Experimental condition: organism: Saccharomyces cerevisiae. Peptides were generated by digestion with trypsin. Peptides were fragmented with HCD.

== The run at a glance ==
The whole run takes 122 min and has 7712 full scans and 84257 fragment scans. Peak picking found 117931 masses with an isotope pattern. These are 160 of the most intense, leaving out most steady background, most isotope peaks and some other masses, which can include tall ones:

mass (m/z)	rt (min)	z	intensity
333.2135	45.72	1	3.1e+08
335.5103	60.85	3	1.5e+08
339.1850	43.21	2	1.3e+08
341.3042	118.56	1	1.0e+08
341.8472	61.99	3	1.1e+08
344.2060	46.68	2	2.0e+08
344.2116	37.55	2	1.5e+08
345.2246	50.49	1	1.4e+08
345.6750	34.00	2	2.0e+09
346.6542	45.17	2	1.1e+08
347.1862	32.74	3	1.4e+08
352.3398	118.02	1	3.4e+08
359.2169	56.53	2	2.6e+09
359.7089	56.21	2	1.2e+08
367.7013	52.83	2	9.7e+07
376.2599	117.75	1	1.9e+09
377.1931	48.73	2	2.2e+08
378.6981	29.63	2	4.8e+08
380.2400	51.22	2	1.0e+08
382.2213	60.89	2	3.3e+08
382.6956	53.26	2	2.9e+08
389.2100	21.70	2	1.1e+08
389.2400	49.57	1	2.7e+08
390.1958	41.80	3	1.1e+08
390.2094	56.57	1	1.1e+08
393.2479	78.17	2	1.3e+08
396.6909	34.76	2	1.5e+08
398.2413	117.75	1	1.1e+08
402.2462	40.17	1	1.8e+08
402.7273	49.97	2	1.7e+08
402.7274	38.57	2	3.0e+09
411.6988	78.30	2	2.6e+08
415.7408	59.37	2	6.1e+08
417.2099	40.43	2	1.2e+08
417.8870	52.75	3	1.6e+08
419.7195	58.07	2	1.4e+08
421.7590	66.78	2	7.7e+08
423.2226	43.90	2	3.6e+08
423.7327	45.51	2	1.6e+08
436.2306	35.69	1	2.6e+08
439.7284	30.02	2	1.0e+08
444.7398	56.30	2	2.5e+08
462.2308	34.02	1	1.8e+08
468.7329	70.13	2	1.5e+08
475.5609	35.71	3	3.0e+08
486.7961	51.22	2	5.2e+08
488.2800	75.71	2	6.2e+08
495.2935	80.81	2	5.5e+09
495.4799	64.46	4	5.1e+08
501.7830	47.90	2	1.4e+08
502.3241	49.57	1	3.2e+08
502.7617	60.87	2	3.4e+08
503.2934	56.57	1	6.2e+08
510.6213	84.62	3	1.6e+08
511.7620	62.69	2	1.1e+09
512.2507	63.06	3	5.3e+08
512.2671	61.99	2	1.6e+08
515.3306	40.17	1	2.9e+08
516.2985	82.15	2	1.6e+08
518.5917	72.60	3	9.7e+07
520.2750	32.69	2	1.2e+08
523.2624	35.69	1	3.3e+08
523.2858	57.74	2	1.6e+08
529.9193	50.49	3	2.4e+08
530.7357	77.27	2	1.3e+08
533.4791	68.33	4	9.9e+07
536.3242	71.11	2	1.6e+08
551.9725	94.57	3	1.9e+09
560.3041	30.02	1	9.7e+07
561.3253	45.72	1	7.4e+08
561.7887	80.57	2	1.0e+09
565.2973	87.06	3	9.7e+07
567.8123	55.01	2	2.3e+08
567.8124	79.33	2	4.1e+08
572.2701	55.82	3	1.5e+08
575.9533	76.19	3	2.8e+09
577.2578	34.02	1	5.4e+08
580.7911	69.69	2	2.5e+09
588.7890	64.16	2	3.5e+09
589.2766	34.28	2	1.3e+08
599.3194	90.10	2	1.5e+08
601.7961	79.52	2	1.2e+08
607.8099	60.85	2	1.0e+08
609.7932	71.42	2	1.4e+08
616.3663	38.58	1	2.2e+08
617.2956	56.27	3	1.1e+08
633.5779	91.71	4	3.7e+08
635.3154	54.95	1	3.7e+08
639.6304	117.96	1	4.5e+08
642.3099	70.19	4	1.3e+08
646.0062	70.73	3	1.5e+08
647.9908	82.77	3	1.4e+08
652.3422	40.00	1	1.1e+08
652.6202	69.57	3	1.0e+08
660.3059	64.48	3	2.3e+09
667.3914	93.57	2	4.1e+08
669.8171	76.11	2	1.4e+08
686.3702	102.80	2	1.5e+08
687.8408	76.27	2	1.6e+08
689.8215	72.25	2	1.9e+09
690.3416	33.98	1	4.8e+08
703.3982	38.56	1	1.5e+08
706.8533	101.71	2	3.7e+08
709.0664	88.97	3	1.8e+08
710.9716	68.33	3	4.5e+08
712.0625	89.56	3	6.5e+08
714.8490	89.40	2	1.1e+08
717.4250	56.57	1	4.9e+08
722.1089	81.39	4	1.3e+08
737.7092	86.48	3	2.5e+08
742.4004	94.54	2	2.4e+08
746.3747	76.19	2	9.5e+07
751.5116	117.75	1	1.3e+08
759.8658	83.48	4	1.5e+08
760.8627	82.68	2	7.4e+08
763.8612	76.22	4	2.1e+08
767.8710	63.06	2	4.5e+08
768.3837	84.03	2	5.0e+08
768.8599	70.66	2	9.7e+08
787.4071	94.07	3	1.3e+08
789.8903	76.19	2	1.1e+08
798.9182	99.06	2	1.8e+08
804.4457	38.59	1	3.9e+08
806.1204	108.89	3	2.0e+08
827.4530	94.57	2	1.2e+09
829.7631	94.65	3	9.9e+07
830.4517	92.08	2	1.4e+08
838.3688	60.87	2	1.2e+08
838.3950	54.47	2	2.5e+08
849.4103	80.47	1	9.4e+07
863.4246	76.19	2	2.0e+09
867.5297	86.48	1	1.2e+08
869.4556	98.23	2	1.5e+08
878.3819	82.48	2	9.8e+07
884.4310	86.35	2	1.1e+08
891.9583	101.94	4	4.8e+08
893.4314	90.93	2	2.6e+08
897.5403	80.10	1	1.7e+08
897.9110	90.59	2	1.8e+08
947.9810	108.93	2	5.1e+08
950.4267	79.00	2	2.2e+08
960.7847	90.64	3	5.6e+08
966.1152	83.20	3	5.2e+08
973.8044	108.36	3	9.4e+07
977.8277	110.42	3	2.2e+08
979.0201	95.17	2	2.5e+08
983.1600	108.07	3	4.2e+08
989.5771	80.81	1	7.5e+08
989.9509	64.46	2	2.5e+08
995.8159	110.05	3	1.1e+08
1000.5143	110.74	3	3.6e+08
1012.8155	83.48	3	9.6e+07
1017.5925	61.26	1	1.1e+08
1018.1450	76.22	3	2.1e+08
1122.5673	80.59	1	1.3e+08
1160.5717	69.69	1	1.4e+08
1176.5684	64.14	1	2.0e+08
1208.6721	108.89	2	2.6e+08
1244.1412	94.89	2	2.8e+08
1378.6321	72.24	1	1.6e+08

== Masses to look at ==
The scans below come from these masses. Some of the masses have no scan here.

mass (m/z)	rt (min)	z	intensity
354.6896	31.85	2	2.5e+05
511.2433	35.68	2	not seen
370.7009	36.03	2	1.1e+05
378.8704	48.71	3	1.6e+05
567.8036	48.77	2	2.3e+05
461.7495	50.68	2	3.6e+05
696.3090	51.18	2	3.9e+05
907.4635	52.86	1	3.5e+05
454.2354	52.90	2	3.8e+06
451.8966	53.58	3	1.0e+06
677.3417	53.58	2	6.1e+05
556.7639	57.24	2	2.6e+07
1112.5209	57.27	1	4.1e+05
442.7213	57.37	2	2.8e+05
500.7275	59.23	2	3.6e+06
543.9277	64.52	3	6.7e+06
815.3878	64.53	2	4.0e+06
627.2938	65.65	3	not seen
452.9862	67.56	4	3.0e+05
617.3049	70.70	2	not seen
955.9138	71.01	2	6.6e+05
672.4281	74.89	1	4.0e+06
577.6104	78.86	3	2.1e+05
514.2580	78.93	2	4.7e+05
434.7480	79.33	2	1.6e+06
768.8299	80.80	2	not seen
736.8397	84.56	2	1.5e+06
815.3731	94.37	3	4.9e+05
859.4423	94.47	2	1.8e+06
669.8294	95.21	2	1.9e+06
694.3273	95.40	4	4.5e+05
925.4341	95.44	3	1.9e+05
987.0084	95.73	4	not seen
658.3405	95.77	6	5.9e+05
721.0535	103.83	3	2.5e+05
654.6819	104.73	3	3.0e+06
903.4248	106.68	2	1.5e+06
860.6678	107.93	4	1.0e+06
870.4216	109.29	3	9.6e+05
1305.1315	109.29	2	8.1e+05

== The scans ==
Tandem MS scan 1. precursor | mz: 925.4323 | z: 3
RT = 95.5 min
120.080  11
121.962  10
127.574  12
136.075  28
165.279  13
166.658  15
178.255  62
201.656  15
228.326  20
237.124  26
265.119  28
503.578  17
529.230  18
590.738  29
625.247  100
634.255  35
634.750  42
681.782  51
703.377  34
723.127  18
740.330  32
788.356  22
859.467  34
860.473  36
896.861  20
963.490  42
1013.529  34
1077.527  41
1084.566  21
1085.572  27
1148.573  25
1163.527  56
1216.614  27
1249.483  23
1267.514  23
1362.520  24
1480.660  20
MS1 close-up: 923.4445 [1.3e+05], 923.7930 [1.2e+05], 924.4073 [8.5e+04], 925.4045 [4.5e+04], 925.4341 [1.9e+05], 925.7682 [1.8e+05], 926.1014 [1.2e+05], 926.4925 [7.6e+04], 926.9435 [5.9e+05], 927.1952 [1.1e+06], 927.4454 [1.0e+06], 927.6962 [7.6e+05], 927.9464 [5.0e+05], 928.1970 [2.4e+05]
Annotated peaks:
703.38: y6
859.47: y8 +GV
1077.53: y10 +AM(ox)
1148.57: y11 +A
590.74: b10^2+
1267.51: b11 +S
634.26: b11^2+
740.33: b13^2+ +IV
1249.48: b11-H2O
625.25: b11-H2O^2+
681.78: b12-H2O^2+
120.08: imm. F
860.47: y8 iso1
Rank 1: DVHDGHEENFSIVFAAM(ox)GVNLETAR
Match confidence: 0.90

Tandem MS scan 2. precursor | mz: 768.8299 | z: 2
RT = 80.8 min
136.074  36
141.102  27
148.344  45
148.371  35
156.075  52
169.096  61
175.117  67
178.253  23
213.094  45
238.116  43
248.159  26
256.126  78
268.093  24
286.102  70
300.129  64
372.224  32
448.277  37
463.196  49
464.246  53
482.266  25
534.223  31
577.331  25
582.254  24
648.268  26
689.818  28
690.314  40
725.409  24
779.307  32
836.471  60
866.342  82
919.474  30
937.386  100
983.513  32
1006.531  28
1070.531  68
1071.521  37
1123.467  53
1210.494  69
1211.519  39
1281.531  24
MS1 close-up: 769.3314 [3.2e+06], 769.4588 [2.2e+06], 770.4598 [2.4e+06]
Annotated peaks:
156.08: y1 +H
213.09: y2 +G
300.13: y3 +S
463.20: y4 +Y
534.22: y5 +A
648.27: y6 +N
779.31: y7 +M
866.34: y8 +S
937.39: y9 +A
1123.47: y10 +W
1210.49: y11 +S
1281.53: y12 +A
256.13: b3 +GTP
238.12: b3-H2O
141.10: int PA-CO
169.10: int PA
136.07: imm. Y
Rank 1: GTPASWASMNAYSGH
Match confidence: 0.99

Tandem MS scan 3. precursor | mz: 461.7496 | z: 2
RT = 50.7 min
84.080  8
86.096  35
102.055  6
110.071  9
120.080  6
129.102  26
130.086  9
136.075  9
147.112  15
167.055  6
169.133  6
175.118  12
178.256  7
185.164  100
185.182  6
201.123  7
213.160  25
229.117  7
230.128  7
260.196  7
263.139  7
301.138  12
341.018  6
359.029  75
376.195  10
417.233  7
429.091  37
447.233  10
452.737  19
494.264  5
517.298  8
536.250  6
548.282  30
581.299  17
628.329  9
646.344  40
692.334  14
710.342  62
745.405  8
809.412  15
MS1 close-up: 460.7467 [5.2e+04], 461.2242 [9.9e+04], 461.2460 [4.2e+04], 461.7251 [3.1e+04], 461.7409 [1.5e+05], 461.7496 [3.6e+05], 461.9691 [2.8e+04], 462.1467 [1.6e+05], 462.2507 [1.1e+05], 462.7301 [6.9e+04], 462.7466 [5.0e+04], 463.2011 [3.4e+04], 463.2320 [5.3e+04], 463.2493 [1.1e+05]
Annotated peaks:
147.11: y1 +K
260.20: y2 +I
494.26: y4 +SM(ox)
581.30: y5 +S
710.34: y6 +E
809.41: y7 +V
213.16: b2 +LV
129.10: y1-H2O
130.09: y1-NH3
517.30: y5-CH4SO
646.34: y6-CH4SO
692.33: y6-H2O
745.41: y7-CH4SO
185.16: a2
452.74: parent-H2O^2+
201.12: int VE-CO
229.12: int VE
84.08: imm. K-NH3
86.10: imm. L/I
102.06: imm. E
Rank 1: LVESSM(ox)IK
Match confidence: 0.95

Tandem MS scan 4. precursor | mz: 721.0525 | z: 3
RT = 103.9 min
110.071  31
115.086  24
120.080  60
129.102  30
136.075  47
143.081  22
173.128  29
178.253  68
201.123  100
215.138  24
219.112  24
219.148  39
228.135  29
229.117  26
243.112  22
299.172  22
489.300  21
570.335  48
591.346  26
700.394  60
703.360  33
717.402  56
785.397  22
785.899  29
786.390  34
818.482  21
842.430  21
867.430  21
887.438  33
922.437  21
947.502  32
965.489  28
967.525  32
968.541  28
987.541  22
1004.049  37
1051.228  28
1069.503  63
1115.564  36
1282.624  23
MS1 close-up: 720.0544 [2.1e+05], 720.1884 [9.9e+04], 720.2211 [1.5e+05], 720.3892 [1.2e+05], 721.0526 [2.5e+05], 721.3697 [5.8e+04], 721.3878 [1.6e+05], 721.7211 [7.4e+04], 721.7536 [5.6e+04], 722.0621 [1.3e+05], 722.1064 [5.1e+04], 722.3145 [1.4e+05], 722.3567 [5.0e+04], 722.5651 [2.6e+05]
Annotated peaks:
591.35: y5
818.48: y7 +NL
229.12: b2 +DI
887.44: b8
1115.56: b10 +LD
785.90: b14^2+
129.10: y1-H2O
842.43: b15-H2O^2+
201.12: a2
Rank 1: DISNTKVELDVENLMIVTK
Match confidence: 0.90

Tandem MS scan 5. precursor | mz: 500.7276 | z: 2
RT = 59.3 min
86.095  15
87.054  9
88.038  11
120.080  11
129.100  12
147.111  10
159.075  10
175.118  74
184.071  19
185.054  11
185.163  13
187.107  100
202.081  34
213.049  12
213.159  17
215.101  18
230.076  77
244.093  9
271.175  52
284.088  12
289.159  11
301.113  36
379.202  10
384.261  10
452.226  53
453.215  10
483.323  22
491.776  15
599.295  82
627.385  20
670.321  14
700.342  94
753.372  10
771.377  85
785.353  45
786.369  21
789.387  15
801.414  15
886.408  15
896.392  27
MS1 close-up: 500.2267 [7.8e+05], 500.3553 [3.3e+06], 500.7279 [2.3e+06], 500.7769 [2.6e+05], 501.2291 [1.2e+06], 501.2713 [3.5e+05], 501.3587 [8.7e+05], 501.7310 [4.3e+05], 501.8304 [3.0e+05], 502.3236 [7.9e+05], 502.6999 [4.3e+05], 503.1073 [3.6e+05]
Annotated peaks:
175.12: y1 +R
289.16: y2 +N
452.23: y3 +Y
599.30: y4 +F
700.34: y5 +T
771.38: y6 +A
886.41: y7 +D
230.08: b2 +ND
301.11: b3 +A
753.37: y6-H2O
213.05: b2-NH3
284.09: b3-NH3
87.05: a1
202.08: a2
88.04: imm. D
120.08: imm. F
Rank 1: NDATFYNR
Match confidence: 0.99

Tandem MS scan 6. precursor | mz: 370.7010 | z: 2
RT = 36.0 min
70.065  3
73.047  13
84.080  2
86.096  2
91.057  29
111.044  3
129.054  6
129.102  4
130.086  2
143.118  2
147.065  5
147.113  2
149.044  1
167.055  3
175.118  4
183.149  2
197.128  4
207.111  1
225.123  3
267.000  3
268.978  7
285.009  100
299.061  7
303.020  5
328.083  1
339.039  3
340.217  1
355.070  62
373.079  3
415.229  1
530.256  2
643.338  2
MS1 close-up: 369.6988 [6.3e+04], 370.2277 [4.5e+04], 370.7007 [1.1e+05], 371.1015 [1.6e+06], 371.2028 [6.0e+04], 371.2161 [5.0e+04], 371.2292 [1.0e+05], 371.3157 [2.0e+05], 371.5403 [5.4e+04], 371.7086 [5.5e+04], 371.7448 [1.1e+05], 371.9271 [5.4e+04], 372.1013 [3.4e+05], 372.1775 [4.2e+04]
Annotated peaks:
147.11: y1 +K
415.23: y4 +NGP
530.26: y5 +D
643.34: y6 +I
129.10: y1-H2O
130.09: y1-NH3
183.15: a2
70.07: imm. P
84.08: imm. K-NH3
86.10: imm. L/I
Rank 1: PIDNGPK
Match confidence: 0.85

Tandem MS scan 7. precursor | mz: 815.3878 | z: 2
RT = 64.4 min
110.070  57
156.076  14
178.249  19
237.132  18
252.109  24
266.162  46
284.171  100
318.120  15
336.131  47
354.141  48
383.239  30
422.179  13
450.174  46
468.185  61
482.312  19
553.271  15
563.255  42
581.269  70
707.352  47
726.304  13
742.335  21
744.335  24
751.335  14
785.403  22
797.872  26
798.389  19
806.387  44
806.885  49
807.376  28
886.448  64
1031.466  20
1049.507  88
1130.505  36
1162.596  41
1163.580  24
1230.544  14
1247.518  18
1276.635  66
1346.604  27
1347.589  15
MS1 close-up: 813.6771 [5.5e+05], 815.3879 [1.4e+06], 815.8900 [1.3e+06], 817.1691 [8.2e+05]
Annotated peaks:
284.17: y2 +HK
383.24: y3 +V
482.31: y4 +V
785.40: y6 +C[+71.0371]E
886.45: y7 +T
1049.51: y8 +Y
1162.60: y9 +L
1276.64: y10 +N
707.35: y11^2+ +H
354.14: b3 +ESH
468.19: b4 +N
581.27: b5 +L
744.34: b6 +Y
1346.60: b11
742.34: b12^2+ +H
266.16: y2-H2O
336.13: b3-H2O
450.17: b4-H2O
563.26: b5-H2O
553.27: a5
806.39: parent-H2O^2+
806.89: parent-NH3^2+
252.11: int HN
110.07: imm. H
Rank 1: ESHNLYTC[+71.0371]EVVHK
Match confidence: 0.90

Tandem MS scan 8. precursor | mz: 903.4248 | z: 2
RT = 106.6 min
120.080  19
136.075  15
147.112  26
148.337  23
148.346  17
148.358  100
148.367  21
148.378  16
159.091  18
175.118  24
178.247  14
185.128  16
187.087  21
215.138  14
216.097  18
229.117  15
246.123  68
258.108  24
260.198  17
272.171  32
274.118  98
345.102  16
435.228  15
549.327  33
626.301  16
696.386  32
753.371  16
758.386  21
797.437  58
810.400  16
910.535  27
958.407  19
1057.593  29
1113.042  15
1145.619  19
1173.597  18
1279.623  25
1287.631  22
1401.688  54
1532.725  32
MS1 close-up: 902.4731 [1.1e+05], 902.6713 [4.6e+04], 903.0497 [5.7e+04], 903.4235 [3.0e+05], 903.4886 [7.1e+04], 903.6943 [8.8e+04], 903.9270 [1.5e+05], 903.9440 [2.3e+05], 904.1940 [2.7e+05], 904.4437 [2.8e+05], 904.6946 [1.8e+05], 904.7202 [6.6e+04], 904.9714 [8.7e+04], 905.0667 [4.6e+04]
Annotated peaks:
147.11: y1 +K
260.20: y2 +I
549.33: y5 +STT
696.39: y6 +F
797.44: y7 +T
910.54: y8 +I
1057.59: y9 +F
1287.63: y11 +DD
1401.69: y12 +N
1532.73: y13 +M
274.12: b2 +SW
246.12: a2
215.14: int IT
345.10: int NDD
120.08: imm. F
159.09: imm. W
Rank 1: SWMNDDFITFSTTIK
Match confidence: 0.99

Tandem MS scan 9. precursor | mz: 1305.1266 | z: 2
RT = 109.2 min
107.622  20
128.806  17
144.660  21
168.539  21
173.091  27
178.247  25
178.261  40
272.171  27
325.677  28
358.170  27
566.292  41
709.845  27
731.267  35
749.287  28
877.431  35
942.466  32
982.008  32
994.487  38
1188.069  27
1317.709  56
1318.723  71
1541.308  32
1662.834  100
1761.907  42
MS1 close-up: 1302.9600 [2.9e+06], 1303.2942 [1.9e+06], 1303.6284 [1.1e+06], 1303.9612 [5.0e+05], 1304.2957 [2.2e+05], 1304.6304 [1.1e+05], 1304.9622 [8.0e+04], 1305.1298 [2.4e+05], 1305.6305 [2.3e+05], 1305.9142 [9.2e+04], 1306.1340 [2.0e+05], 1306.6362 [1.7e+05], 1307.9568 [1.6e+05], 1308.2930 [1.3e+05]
Annotated peaks:
566.29: y5
994.49: y8 +EWL
1317.71: y11 +PLI
1662.83: y14 +SEE
1761.91: y15 +V
173.09: b2 +AT
358.17: b4 +GQ
749.29: b7 +EM(ox)D
731.27: b7-H2O
1318.72: y11 iso1
Rank 1: ATGQEM(ox)DVVSEEPLIEWLAANYK
Match confidence: 0.90

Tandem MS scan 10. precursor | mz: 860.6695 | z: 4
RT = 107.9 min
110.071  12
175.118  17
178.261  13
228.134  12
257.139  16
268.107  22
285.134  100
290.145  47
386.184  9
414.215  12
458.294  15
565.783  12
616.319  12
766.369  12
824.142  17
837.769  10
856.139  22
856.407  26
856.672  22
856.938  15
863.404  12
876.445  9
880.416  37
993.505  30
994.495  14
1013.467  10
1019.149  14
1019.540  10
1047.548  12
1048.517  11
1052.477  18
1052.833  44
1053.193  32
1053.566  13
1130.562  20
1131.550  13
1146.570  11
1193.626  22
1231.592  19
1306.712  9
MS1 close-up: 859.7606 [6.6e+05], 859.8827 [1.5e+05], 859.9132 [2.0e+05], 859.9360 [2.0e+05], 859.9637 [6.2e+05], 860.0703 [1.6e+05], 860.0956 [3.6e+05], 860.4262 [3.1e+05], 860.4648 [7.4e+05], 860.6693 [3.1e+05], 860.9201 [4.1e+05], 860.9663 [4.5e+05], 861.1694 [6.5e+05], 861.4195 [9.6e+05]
Annotated peaks:
175.12: y1 +R
290.15: y2 +D
766.37: y6
880.42: y7 +N
993.51: y8 +I
1130.56: y9 +H
565.78: y9^2+
1231.59: y10 +T
616.32: y10^2+
285.13: b2 +FH
386.18: b3 +T
863.40: b15^2+
268.11: y4-NH3^2+
1047.55: y19-NH3^2+
1146.57: b21-H2O^2+
257.14: a2
856.41: parent-NH3^4+
228.13: int IN
110.07: imm. H
Rank 1: FHTENADDQDRVPTVIGEAITHINTLFDDR
Match confidence: 0.90

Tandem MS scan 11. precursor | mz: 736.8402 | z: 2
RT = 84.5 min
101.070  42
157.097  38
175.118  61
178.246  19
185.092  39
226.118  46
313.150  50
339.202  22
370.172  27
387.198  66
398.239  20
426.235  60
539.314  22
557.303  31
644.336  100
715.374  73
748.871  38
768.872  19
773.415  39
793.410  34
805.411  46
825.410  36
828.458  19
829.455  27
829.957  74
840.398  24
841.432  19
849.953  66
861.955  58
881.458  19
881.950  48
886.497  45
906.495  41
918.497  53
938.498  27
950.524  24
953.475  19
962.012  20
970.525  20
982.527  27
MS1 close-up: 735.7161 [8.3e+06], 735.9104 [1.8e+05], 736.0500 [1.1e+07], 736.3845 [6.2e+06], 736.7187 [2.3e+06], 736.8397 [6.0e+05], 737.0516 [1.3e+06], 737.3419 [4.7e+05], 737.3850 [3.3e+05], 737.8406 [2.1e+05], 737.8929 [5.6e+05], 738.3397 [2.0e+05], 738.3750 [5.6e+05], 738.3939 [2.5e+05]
Annotated peaks:
840.40: y6
953.48: y7 +L
101.07: imm. Q
Rank 1: FDQELYNELC[+71.0371]K
Match confidence: 0.60

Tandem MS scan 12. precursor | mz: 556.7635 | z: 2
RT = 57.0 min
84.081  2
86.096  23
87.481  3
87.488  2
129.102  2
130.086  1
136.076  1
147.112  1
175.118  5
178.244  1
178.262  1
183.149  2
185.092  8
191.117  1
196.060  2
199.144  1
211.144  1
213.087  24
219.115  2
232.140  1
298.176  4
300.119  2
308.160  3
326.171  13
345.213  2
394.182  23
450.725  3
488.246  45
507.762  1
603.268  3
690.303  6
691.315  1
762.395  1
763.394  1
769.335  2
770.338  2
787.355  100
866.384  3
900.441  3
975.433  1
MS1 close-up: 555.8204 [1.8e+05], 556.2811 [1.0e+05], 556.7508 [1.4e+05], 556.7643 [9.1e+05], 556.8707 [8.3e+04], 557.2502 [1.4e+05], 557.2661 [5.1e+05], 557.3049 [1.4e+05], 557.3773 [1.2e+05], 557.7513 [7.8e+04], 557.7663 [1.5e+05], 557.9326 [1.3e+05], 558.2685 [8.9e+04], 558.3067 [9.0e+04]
Annotated peaks:
175.12: y1 +R
488.25: y4 +PSE
603.27: y5 +D
690.30: y6 +S
787.36: y7 +P
394.18: y7^2+
900.44: y8 +I
450.73: y8^2+
213.09: b2 +DP
326.17: b3 +I
308.16: b3-H2O
185.09: a2
298.18: a3
183.15: int PI-CO
211.14: int PI
300.12: int PSD
86.10: imm. L/I
Rank 1: DPIPSDPSER
Match confidence: 0.99

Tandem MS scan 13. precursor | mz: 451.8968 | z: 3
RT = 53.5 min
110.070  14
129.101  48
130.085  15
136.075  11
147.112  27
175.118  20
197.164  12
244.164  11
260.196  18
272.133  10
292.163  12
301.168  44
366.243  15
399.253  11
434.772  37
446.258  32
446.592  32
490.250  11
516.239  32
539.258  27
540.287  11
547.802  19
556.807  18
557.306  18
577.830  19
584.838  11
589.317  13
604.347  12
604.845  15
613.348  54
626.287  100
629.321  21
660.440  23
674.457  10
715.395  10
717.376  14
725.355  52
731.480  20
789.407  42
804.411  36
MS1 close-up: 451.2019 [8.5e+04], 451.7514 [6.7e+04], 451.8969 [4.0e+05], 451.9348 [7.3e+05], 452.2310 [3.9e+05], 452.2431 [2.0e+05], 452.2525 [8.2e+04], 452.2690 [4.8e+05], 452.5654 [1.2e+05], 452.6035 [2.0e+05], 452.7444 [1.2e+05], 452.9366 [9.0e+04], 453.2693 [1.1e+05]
Annotated peaks:
175.12: y1 +R
539.26: y4 +SYN
626.29: y5 +S
725.36: y6 +V
516.24: b5
629.32: b6 +I
272.13: y2-NH3
136.08: imm. Y
Rank 1: GDKNTIVSSYNR
Match confidence: 0.90

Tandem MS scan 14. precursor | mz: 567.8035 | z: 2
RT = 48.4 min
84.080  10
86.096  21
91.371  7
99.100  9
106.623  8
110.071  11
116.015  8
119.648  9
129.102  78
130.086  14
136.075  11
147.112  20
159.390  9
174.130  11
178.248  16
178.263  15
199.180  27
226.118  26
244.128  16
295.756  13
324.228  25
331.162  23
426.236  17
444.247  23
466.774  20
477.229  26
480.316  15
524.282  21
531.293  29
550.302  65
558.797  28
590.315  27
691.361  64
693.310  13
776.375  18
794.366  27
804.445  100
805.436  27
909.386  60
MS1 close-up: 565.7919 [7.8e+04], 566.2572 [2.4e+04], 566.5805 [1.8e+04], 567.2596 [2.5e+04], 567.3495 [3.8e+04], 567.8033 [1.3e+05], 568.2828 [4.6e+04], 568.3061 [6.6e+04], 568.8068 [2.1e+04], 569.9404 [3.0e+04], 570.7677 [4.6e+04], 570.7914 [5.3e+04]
Annotated peaks:
147.11: y1 +K
477.23: y4 +TND
590.32: y5 +I
691.36: y6 +T
804.45: y7 +I
466.77: y8^2+ +K
524.28: y9^2+ +N(deam)
331.16: b3 +SN(deam)K
444.25: b4 +I
129.10: y1-H2O
130.09: y1-NH3
244.13: y2-H2O
426.24: b4-H2O
558.80: parent-H2O^2+
84.08: imm. K-NH3
86.10: imm. L/I
Rank 1: SN(deam)KITITNDK
Match confidence: 0.99

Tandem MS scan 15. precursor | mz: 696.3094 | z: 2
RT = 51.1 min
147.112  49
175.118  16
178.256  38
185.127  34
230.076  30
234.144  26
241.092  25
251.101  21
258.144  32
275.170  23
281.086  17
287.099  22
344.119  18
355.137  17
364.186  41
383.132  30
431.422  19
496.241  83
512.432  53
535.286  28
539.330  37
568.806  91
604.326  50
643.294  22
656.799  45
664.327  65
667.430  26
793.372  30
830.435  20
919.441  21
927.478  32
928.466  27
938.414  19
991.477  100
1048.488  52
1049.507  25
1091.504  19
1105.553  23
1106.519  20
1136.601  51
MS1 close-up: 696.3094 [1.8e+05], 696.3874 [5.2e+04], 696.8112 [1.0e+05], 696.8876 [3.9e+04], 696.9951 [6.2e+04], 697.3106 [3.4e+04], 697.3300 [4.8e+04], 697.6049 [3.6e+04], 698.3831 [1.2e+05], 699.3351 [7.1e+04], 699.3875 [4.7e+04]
Annotated peaks:
147.11: y1 +K
275.17: y2 +Q
535.29: y4 +M(ox)L
664.33: y5 +E
793.37: y6 +E
991.48: y8 +PT
496.24: y8^2+
1048.49: y9 +G
230.08: b3 +GDG
287.10: b4 +G
344.12: b5 +G
258.14: y2-NH3
927.48: y8-CH4SO
383.13: b6-H2O
Rank 1: GDGGGGPTEEM(ox)LQK
Match confidence: 0.99

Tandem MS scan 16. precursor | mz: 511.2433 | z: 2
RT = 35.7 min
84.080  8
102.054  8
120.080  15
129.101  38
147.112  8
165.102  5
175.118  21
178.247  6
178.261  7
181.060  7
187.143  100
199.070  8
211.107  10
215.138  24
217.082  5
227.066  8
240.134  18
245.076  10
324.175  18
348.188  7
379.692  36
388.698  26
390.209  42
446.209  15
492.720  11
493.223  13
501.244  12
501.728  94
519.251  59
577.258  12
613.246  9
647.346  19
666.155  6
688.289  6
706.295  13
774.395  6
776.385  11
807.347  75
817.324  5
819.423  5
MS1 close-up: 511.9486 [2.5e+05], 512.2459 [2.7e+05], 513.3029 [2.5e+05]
Annotated peaks:
147.11: y1 +K
348.19: y3 +NS
577.26: y5 +ND
706.30: y6 +E
807.35: y7 +T
215.14: b2 +TL
129.10: y1-H2O
688.29: y6-H2O
187.14: a2
84.08: imm. K-NH3
102.05: imm. E
Rank 1: TLTENDNSK
Match confidence: 0.99

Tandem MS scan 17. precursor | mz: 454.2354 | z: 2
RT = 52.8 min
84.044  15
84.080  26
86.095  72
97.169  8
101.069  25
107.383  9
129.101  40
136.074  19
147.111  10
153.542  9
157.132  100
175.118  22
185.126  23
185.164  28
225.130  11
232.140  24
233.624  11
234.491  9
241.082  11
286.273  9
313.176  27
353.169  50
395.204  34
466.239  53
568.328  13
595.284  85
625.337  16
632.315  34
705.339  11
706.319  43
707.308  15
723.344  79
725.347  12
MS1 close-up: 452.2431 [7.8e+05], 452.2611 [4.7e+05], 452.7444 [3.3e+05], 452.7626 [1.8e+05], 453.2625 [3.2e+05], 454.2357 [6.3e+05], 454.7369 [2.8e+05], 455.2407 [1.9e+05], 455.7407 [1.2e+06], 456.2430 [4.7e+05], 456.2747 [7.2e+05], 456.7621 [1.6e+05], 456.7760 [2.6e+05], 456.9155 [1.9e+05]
Annotated peaks:
175.12: y1 +R
232.14: y2 +G
395.20: y3 +Y
466.24: y4 +A
233.62: y4^2+
595.28: y5 +E
723.34: y6 +Q
185.13: b2 +AL
705.34: y6-H2O
706.32: y6-NH3
353.17: y6-H2O^2+
157.13: a2
84.04: imm. E-H2O
86.10: imm. L/I
101.07: imm. Q
136.07: imm. Y
Rank 1: ALQEAYGR
Match confidence: 0.99

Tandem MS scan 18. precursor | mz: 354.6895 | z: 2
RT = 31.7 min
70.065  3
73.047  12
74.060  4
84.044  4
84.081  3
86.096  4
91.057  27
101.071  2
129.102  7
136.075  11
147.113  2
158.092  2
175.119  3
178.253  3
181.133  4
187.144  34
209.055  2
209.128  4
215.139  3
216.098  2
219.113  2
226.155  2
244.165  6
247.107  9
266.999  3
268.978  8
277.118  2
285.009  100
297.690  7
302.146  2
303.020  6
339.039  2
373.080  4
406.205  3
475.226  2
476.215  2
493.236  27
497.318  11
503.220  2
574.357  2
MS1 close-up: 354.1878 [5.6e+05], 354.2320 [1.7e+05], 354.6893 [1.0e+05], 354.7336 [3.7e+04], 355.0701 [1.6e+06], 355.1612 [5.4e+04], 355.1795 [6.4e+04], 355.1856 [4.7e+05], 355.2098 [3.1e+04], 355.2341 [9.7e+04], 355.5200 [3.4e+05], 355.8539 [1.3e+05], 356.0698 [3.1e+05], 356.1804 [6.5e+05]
Annotated peaks:
175.12: y1 +R
406.21: y4 +SSG
493.24: y5 +S
215.14: b2 +TL
158.09: y1-NH3
302.15: y3-NH3
475.23: y5-H2O
476.22: y5-NH3
74.06: a1
187.14: a2
86.10: imm. L/I
Rank 1: TLSSSGR with an M+1 precursor
Match confidence: 0.90

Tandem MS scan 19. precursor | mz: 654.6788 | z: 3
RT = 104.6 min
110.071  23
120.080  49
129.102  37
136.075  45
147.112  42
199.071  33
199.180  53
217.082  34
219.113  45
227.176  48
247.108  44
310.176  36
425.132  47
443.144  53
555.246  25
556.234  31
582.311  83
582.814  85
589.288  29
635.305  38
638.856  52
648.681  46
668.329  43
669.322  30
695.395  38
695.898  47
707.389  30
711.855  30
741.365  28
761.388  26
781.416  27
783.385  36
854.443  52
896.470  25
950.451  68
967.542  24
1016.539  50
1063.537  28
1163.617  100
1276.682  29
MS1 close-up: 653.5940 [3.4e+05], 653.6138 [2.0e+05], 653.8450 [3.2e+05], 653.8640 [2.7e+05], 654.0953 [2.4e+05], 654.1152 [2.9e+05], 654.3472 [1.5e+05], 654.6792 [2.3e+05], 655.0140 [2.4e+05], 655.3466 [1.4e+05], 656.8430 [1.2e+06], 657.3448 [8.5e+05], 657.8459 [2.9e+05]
Annotated peaks:
147.11: y1 +K
310.18: y2 +Y
1016.54: y8
1163.62: y9 +F
582.31: y9^2+
1276.68: y10 +I
638.86: y10^2+
695.40: y11^2+ +L
129.10: y1-H2O
443.14: b4-NH3
555.25: b5-H2O
556.23: b5-NH3
668.33: b6-H2O
669.32: b6-NH3
781.42: b7-H2O
711.86: b12-H2O^2+
761.39: b13-H2O^2+
648.68: parent-H2O^3+
199.07: int SE-H2O
199.18: int IL-CO
217.08: int SE
227.18: int IL
110.07: imm. H
120.08: imm. F
136.08: imm. Y
582.81: y9^2+ iso1
695.90: y11^2+ iso1
Rank 1: QDSEILIFEDHLVLYK
Match confidence: 0.90

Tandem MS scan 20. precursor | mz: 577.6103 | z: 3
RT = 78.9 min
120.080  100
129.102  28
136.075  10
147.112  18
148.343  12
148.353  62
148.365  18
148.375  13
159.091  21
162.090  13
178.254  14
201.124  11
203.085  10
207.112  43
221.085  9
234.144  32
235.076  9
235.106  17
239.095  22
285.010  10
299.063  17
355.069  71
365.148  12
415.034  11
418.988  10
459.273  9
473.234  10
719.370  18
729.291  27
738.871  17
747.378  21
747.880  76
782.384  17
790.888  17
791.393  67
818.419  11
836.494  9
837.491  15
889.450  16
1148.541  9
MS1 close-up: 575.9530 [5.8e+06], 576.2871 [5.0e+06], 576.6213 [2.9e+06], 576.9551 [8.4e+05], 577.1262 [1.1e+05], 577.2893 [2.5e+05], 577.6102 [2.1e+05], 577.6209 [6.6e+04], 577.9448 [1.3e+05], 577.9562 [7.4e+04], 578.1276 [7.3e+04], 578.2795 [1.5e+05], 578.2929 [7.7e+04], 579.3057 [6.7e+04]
Annotated peaks:
147.11: y1 +K
473.23: y3 +YY
818.42: y6 +MTI
889.45: y7 +A
729.29: b6
365.15: b6^2+
129.10: y1-H2O
136.08: imm. Y
Rank 1: NRDDNNLAMTIYYK
Match confidence: 0.90

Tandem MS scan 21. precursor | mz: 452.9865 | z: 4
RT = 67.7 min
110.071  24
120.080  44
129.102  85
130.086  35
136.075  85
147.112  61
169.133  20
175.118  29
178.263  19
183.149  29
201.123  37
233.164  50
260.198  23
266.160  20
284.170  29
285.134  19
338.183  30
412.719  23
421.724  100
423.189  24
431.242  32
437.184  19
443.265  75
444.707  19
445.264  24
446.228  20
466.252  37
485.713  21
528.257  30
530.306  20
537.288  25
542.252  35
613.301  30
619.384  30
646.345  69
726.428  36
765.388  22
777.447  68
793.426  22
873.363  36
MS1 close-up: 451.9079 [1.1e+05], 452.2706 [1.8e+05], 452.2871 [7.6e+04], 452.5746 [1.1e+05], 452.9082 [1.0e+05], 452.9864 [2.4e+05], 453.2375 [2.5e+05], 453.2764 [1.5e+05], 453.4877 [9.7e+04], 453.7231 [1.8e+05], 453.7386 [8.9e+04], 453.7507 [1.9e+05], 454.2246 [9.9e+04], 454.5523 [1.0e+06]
Annotated peaks:
147.11: y1 +K
284.17: y2 +H
431.24: y3 +F
530.31: y4 +V
726.43: y6 +PV
873.36: b7
437.18: b7^2+
485.71: b8^2+ +P
542.25: b9^2+ +L
129.10: y1-H2O
130.09: y1-NH3
266.16: y2-H2O
443.27: int PVVF
110.07: imm. H
120.08: imm. F
136.08: imm. Y
Rank 1: YSAHNYHPLPVVFHK
Match confidence: 0.99

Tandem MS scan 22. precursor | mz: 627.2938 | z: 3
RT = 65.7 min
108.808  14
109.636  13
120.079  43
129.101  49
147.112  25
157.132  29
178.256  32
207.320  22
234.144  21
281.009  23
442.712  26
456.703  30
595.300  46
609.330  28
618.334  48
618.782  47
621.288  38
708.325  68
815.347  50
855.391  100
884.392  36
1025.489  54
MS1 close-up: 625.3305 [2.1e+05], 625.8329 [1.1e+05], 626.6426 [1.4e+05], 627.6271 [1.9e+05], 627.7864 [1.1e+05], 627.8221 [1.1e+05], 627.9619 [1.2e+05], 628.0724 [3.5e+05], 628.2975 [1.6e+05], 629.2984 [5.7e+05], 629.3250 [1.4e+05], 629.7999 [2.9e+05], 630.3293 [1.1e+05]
Annotated peaks:
147.11: y1 +K
234.14: y2 +S
621.29: y6
708.33: y7 +S
855.39: y8 +F
815.35: b7
456.70: b8^2+ +P
1025.49: b9 +I
129.10: y1-H2O
157.13: a2
120.08: imm. F
Rank 1: IADDRDEPIFSGNSESK
Match confidence: 0.90

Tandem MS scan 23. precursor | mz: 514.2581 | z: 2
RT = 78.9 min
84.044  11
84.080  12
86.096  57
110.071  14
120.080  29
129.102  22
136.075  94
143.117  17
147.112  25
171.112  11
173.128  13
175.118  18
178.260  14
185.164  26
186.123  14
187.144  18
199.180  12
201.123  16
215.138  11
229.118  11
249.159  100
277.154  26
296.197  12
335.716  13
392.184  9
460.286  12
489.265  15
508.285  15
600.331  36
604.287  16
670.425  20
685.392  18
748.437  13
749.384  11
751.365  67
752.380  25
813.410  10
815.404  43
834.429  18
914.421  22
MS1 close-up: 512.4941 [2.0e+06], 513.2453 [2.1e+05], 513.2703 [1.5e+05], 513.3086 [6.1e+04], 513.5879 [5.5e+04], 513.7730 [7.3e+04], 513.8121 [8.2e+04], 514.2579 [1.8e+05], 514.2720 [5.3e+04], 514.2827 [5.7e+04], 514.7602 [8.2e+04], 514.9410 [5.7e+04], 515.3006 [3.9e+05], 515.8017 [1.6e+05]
Annotated peaks:
147.11: y1 +K
489.27: y4 +VNE
604.29: y5 +D
751.37: y6 +F
914.42: y7 +Y
277.15: b2 +LY
129.10: y1-H2O
249.16: a2
84.04: imm. E-H2O
84.08: imm. K-NH3
86.10: imm. L/I
120.08: imm. F
136.08: imm. Y
Rank 1: LYFDVNEK
Match confidence: 0.99

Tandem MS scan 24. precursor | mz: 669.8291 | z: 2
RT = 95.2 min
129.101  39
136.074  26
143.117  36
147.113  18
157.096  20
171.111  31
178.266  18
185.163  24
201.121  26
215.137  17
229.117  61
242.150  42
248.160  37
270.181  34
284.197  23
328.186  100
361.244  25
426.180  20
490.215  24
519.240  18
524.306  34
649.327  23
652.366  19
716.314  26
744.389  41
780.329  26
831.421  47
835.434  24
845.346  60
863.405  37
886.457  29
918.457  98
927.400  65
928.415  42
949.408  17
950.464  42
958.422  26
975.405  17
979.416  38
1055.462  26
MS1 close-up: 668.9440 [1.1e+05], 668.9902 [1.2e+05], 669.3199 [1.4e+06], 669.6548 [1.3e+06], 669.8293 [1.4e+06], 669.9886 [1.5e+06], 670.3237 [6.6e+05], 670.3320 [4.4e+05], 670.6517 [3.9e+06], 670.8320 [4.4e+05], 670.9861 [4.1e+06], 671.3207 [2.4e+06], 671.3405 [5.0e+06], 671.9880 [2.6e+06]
Annotated peaks:
147.11: y1 +K
780.33: y6
927.40: y7 +F
1055.46: y8 +Q
171.11: b2 +GI
284.20: b3 +L
129.10: y1-H2O
201.12: y2-NH3
863.41: y7-CH4SO
143.12: a2
Rank 1: GILQFDM(ox)WNAK
Match confidence: 0.99

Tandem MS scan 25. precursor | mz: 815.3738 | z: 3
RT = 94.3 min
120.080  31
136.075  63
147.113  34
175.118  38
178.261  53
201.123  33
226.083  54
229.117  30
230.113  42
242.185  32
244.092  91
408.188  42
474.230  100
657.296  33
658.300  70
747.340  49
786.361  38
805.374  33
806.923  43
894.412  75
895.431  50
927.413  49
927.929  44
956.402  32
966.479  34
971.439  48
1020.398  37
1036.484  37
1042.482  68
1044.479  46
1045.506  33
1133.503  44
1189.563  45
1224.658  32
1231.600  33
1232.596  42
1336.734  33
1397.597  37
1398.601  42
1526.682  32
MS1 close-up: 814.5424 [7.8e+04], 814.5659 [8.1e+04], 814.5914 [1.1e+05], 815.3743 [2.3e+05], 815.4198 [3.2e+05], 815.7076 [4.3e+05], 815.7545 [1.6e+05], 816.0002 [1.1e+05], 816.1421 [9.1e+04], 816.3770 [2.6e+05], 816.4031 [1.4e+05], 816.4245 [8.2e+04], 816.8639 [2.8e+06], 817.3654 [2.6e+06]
Annotated peaks:
175.12: y1 +R
657.30: y5
1020.40: y8 +SM(ox)E
1133.50: y9 +L
1397.60: y11 +TY
927.41: y15^2+
1044.48: y17^2+ +SF
244.09: b2 +EN
956.40: y8-CH4SO
226.08: b2-H2O
120.08: imm. F
136.08: imm. Y
1398.60: y11 iso1
Rank 1: ENLSFTQVQTYLSM(ox)ESHEER
Match confidence: 0.90

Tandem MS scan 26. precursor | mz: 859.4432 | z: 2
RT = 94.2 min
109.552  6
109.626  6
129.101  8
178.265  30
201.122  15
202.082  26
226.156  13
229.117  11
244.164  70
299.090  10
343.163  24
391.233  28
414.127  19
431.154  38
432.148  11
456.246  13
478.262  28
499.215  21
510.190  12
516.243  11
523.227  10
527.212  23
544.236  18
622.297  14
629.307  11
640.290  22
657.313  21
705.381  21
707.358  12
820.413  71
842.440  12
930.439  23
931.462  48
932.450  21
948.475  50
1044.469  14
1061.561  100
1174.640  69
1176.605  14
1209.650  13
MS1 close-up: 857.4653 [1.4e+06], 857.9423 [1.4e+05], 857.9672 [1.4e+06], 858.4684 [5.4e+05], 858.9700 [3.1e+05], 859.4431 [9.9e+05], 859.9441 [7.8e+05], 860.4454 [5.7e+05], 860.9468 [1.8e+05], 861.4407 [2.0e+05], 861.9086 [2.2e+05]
Annotated peaks:
244.16: y2 +PK
391.23: y3 +F
478.26: y4 +S
705.38: y6 +NI
820.41: y7 +N(deam)
948.48: y8 +Q
1061.56: y9 +L
1174.64: y10 +L
202.08: b2 +SN
431.15: b4 +ND
544.24: b5 +L
657.31: b6 +L
129.10: y1-H2O
226.16: y2-H2O
931.46: y8-NH3
414.13: b4-NH3
527.21: b5-NH3
640.29: b6-NH3
201.12: int IS
229.12: int DL
456.25: int NDLL
Rank 1: SNNDLLLQN(deam)NISFPK
Match confidence: 0.85
Other contenders: SNNDLLLQNN(deam)ISFPK (0.10)
Too few site-determining ions to place the modification firmly.

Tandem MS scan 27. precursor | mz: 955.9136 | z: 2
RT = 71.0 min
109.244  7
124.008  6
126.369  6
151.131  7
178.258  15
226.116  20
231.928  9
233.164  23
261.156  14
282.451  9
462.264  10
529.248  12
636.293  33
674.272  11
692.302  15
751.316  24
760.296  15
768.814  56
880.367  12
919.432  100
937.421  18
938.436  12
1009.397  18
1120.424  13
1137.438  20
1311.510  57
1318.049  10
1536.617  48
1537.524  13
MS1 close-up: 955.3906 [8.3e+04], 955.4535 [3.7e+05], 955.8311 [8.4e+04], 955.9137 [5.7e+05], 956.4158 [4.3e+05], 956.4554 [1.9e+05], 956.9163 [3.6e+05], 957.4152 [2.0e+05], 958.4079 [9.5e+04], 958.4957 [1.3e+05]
Annotated peaks:
636.29: y4
751.32: y5 +D
880.37: y6 +E
1009.40: y7 +E
1311.51: y9 +C[+71.0371]Q
1536.62: y11 +PQ
768.81: y11^2+
261.16: b2 +FI
1120.42: y8-NH3
760.30: y11-NH3^2+
233.16: a2
226.12: int PQ
Rank 1: FINPQC[+71.0371]QEEDC[+71.0371]C[+71.0371]IR
Match confidence: 0.90

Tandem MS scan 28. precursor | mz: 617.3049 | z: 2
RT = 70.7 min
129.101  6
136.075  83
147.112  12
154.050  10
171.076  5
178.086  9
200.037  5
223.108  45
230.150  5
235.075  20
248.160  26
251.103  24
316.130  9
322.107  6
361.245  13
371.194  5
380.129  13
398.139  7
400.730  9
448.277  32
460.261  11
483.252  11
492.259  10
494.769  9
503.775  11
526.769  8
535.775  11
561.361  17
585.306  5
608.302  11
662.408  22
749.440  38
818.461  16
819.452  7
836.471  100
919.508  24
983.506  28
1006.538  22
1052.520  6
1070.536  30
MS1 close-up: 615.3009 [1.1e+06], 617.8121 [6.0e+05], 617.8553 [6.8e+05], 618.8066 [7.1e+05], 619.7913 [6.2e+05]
Annotated peaks:
147.11: y1 +K
248.16: y2 +T
361.25: y3 +L
448.28: y4 +S
561.36: y5 +L
662.41: y6 +T
749.44: y7 +S
836.47: y8 +S
983.51: y9 +M(ox)
492.26: y9^2+
1070.54: y10 +S
535.78: y10^2+
251.10: b2 +YS
398.14: b3 +M(ox)
129.10: y1-H2O
230.15: y2-H2O
818.46: y8-H2O
819.45: y8-NH3
919.51: y9-CH4SO
460.26: y9-CH4SO^2+
483.25: y9-H2O^2+
1006.54: y10-CH4SO
1052.52: y10-H2O
503.78: y10-CH4SO^2+
526.77: y10-H2O^2+
380.13: b3-H2O
223.11: a2
585.31: parent-CH4SO^2+
608.30: parent-H2O^2+
235.08: int SM(ox)
322.11: int SM(ox)S
136.08: imm. Y
Rank 1: YSM(ox)SSTLSLTK
Match confidence: 0.99

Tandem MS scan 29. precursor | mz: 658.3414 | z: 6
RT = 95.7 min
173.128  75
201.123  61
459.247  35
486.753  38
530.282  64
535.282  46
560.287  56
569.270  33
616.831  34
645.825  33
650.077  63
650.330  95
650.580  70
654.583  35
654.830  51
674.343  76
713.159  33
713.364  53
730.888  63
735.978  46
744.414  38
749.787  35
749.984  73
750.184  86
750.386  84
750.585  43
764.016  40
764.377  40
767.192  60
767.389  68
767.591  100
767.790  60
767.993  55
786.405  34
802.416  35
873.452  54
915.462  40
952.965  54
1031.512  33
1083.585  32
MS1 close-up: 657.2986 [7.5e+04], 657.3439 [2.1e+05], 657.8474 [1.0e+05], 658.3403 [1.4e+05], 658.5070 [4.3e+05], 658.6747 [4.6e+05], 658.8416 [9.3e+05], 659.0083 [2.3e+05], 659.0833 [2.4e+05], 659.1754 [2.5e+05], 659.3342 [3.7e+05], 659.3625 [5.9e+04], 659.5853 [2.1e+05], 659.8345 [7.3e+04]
Annotated peaks:
459.25: y3 +HFR
530.28: y4 +A
744.41: y6 +TL
873.45: y7 +E
1083.59: y9 +PI
802.42: y14^2+
535.28: y14^3+
952.97: y17^2+ +GED
201.12: b2 +LS
173.13: a2
Rank 1: LSALSGHPVIWVATHDSIGVGEDGPTHQPIETLAHFR
Match confidence: 0.60

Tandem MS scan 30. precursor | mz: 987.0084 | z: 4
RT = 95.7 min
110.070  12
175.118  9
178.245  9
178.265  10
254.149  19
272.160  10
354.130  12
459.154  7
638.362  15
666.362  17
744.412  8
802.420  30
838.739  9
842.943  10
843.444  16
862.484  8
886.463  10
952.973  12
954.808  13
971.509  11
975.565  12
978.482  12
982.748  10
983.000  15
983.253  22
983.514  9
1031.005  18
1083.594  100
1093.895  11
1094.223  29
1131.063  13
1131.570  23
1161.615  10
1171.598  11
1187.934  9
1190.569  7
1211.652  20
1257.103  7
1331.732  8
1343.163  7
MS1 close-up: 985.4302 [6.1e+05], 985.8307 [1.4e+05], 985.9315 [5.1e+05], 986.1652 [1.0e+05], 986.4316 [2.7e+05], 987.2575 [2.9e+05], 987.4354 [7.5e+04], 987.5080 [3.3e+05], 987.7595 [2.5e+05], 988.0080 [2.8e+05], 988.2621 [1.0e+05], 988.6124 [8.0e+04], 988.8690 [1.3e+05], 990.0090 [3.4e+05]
Annotated peaks:
175.12: y1 +R
744.41: y6
1083.59: y9 +PIE
1211.65: y10 +Q
802.42: y14^2+
952.97: y17^2+ +GED
1031.01: y19^2+ +GV
1131.06: y21^2+ +SI
1257.10: y23^2+ +HD
1343.16: y25^2+ +AT
1093.90: y30^3+
272.16: b3 +LSA
666.36: b7
862.48: b9 +PV
975.57: b10 +I
1331.73: b13 +WVA
842.94: b16^2+ +THD
886.46: b17^2+ +S
971.51: b19^2+ +IG
1171.60: b23^2+
954.81: b28^3+
254.15: b3-H2O
638.36: a7
982.75: parent-NH3^4+
110.07: imm. H
843.44: b16^2+ iso1
983.00: parent-NH3^4+ iso1
983.25: parent-NH3^4+ iso2
1094.22: y30^3+ iso1
1131.57: y21^2+ iso1
Rank 1: LSALSGHPVIWVATHDSIGVGEDGPTHQPIETLAHFR
Match confidence: 0.90

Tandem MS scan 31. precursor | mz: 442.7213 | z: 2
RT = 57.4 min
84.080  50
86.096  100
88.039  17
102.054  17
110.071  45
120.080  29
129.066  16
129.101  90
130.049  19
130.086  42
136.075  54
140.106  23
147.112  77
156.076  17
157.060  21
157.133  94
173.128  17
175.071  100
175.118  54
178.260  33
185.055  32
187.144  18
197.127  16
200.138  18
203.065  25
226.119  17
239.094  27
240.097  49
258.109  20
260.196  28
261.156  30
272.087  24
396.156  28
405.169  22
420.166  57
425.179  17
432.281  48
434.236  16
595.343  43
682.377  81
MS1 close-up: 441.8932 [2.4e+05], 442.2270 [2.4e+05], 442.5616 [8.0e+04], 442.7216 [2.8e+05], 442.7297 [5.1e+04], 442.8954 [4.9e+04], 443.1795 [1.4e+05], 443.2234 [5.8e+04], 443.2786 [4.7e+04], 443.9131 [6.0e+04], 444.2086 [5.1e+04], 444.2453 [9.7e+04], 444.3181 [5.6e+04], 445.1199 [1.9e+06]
Annotated peaks:
147.11: y1 +K
260.20: y2 +L
432.28: y4 +AT
595.34: y5 +Y
682.38: y6 +S
203.07: b2 +DS
129.10: y1-H2O
130.09: y1-NH3
185.06: b2-H2O
272.09: b3-H2O
88.04: a1
175.07: a2
84.08: imm. K-NH3
86.10: imm. L/I
136.08: imm. Y
Rank 1: DSSYATLK
Match confidence: 0.99

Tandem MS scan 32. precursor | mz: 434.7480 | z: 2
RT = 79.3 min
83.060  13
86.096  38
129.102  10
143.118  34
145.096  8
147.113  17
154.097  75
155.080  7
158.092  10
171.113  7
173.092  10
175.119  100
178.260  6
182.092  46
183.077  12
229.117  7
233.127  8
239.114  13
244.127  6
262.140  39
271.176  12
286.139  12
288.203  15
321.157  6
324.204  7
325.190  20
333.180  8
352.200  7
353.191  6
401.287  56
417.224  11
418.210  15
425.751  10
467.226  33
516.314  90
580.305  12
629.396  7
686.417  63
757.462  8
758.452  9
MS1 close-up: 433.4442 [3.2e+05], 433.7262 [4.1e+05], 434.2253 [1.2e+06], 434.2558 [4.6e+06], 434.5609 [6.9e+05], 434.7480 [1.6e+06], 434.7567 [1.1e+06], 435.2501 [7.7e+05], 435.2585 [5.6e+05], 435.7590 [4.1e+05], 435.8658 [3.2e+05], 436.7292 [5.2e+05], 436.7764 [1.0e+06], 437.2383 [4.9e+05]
Annotated peaks:
175.12: y1 +R
288.20: y2 +L
401.29: y3 +L
516.31: y4 +D
629.40: y5 +I
686.42: y6 +G
757.46: y7 +A
183.08: b2 +(pyro)-QA
158.09: y1-NH3
271.18: y2-NH3
155.08: a2
143.12: int GI-CO
171.11: int GI
229.12: int ID
286.14: int GID
86.10: imm. L/I
Rank 1: (pyro)-QAGIDLLR
Match confidence: 0.99

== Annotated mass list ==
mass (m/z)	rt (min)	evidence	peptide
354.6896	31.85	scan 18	TLSSSGR with an M+1 precursor
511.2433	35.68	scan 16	TLTENDNSK
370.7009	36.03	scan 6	PIDNGPK
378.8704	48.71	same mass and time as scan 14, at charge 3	SN(deam)KITITNDK
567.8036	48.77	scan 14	SN(deam)KITITNDK
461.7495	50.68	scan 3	LVESSM(ox)IK
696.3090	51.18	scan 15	GDGGGGPTEEM(ox)LQK
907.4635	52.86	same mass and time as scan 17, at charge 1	ALQEAYGR
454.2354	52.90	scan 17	ALQEAYGR
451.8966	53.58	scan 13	GDKNTIVSSYNR
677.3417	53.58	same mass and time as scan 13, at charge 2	GDKNTIVSSYNR
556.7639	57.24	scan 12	DPIPSDPSER
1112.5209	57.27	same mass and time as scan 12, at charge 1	DPIPSDPSER
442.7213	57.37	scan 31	DSSYATLK
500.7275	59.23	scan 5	NDATFYNR
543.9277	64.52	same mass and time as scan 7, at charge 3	ESHNLYTC[+71.0371]EVVHK
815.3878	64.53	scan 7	ESHNLYTC[+71.0371]EVVHK
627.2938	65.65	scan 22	IADDRDEPIFSGNSESK
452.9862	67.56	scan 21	YSAHNYHPLPVVFHK
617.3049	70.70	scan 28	YSM(ox)SSTLSLTK
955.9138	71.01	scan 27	FINPQC[+71.0371]QEEDC[+71.0371]C[+71.0371]IR
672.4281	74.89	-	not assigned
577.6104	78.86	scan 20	NRDDNNLAMTIYYK
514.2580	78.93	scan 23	LYFDVNEK
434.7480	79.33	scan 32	(pyro)-QAGIDLLR
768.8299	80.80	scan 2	GTPASWASMNAYSGH
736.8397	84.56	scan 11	FDQELYNELC[+71.0371]K (uncertain)
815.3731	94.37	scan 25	ENLSFTQVQTYLSM(ox)ESHEER
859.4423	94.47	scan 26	SNNDLLLQN(deam)NISFPK (site uncertain)
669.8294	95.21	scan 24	GILQFDM(ox)WNAK
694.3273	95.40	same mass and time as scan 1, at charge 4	DVHDGHEENFSIVFAAM(ox)GVNLETAR
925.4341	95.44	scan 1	DVHDGHEENFSIVFAAM(ox)GVNLETAR
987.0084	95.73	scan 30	LSALSGHPVIWVATHDSIGVGEDGPTHQPIETLAHFR
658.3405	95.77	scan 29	LSALSGHPVIWVATHDSIGVGEDGPTHQPIETLAHFR (uncertain)
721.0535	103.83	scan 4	DISNTKVELDVENLMIVTK
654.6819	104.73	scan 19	QDSEILIFEDHLVLYK
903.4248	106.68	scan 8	SWMNDDFITFSTTIK
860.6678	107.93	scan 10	FHTENADDQDRVPTVIGEAITHINTLFDDR
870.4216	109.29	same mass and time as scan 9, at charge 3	ATGQEM(ox)DVVSEEPLIEWLAANYK
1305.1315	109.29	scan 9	ATGQEM(ox)DVVSEEPLIEWLAANYK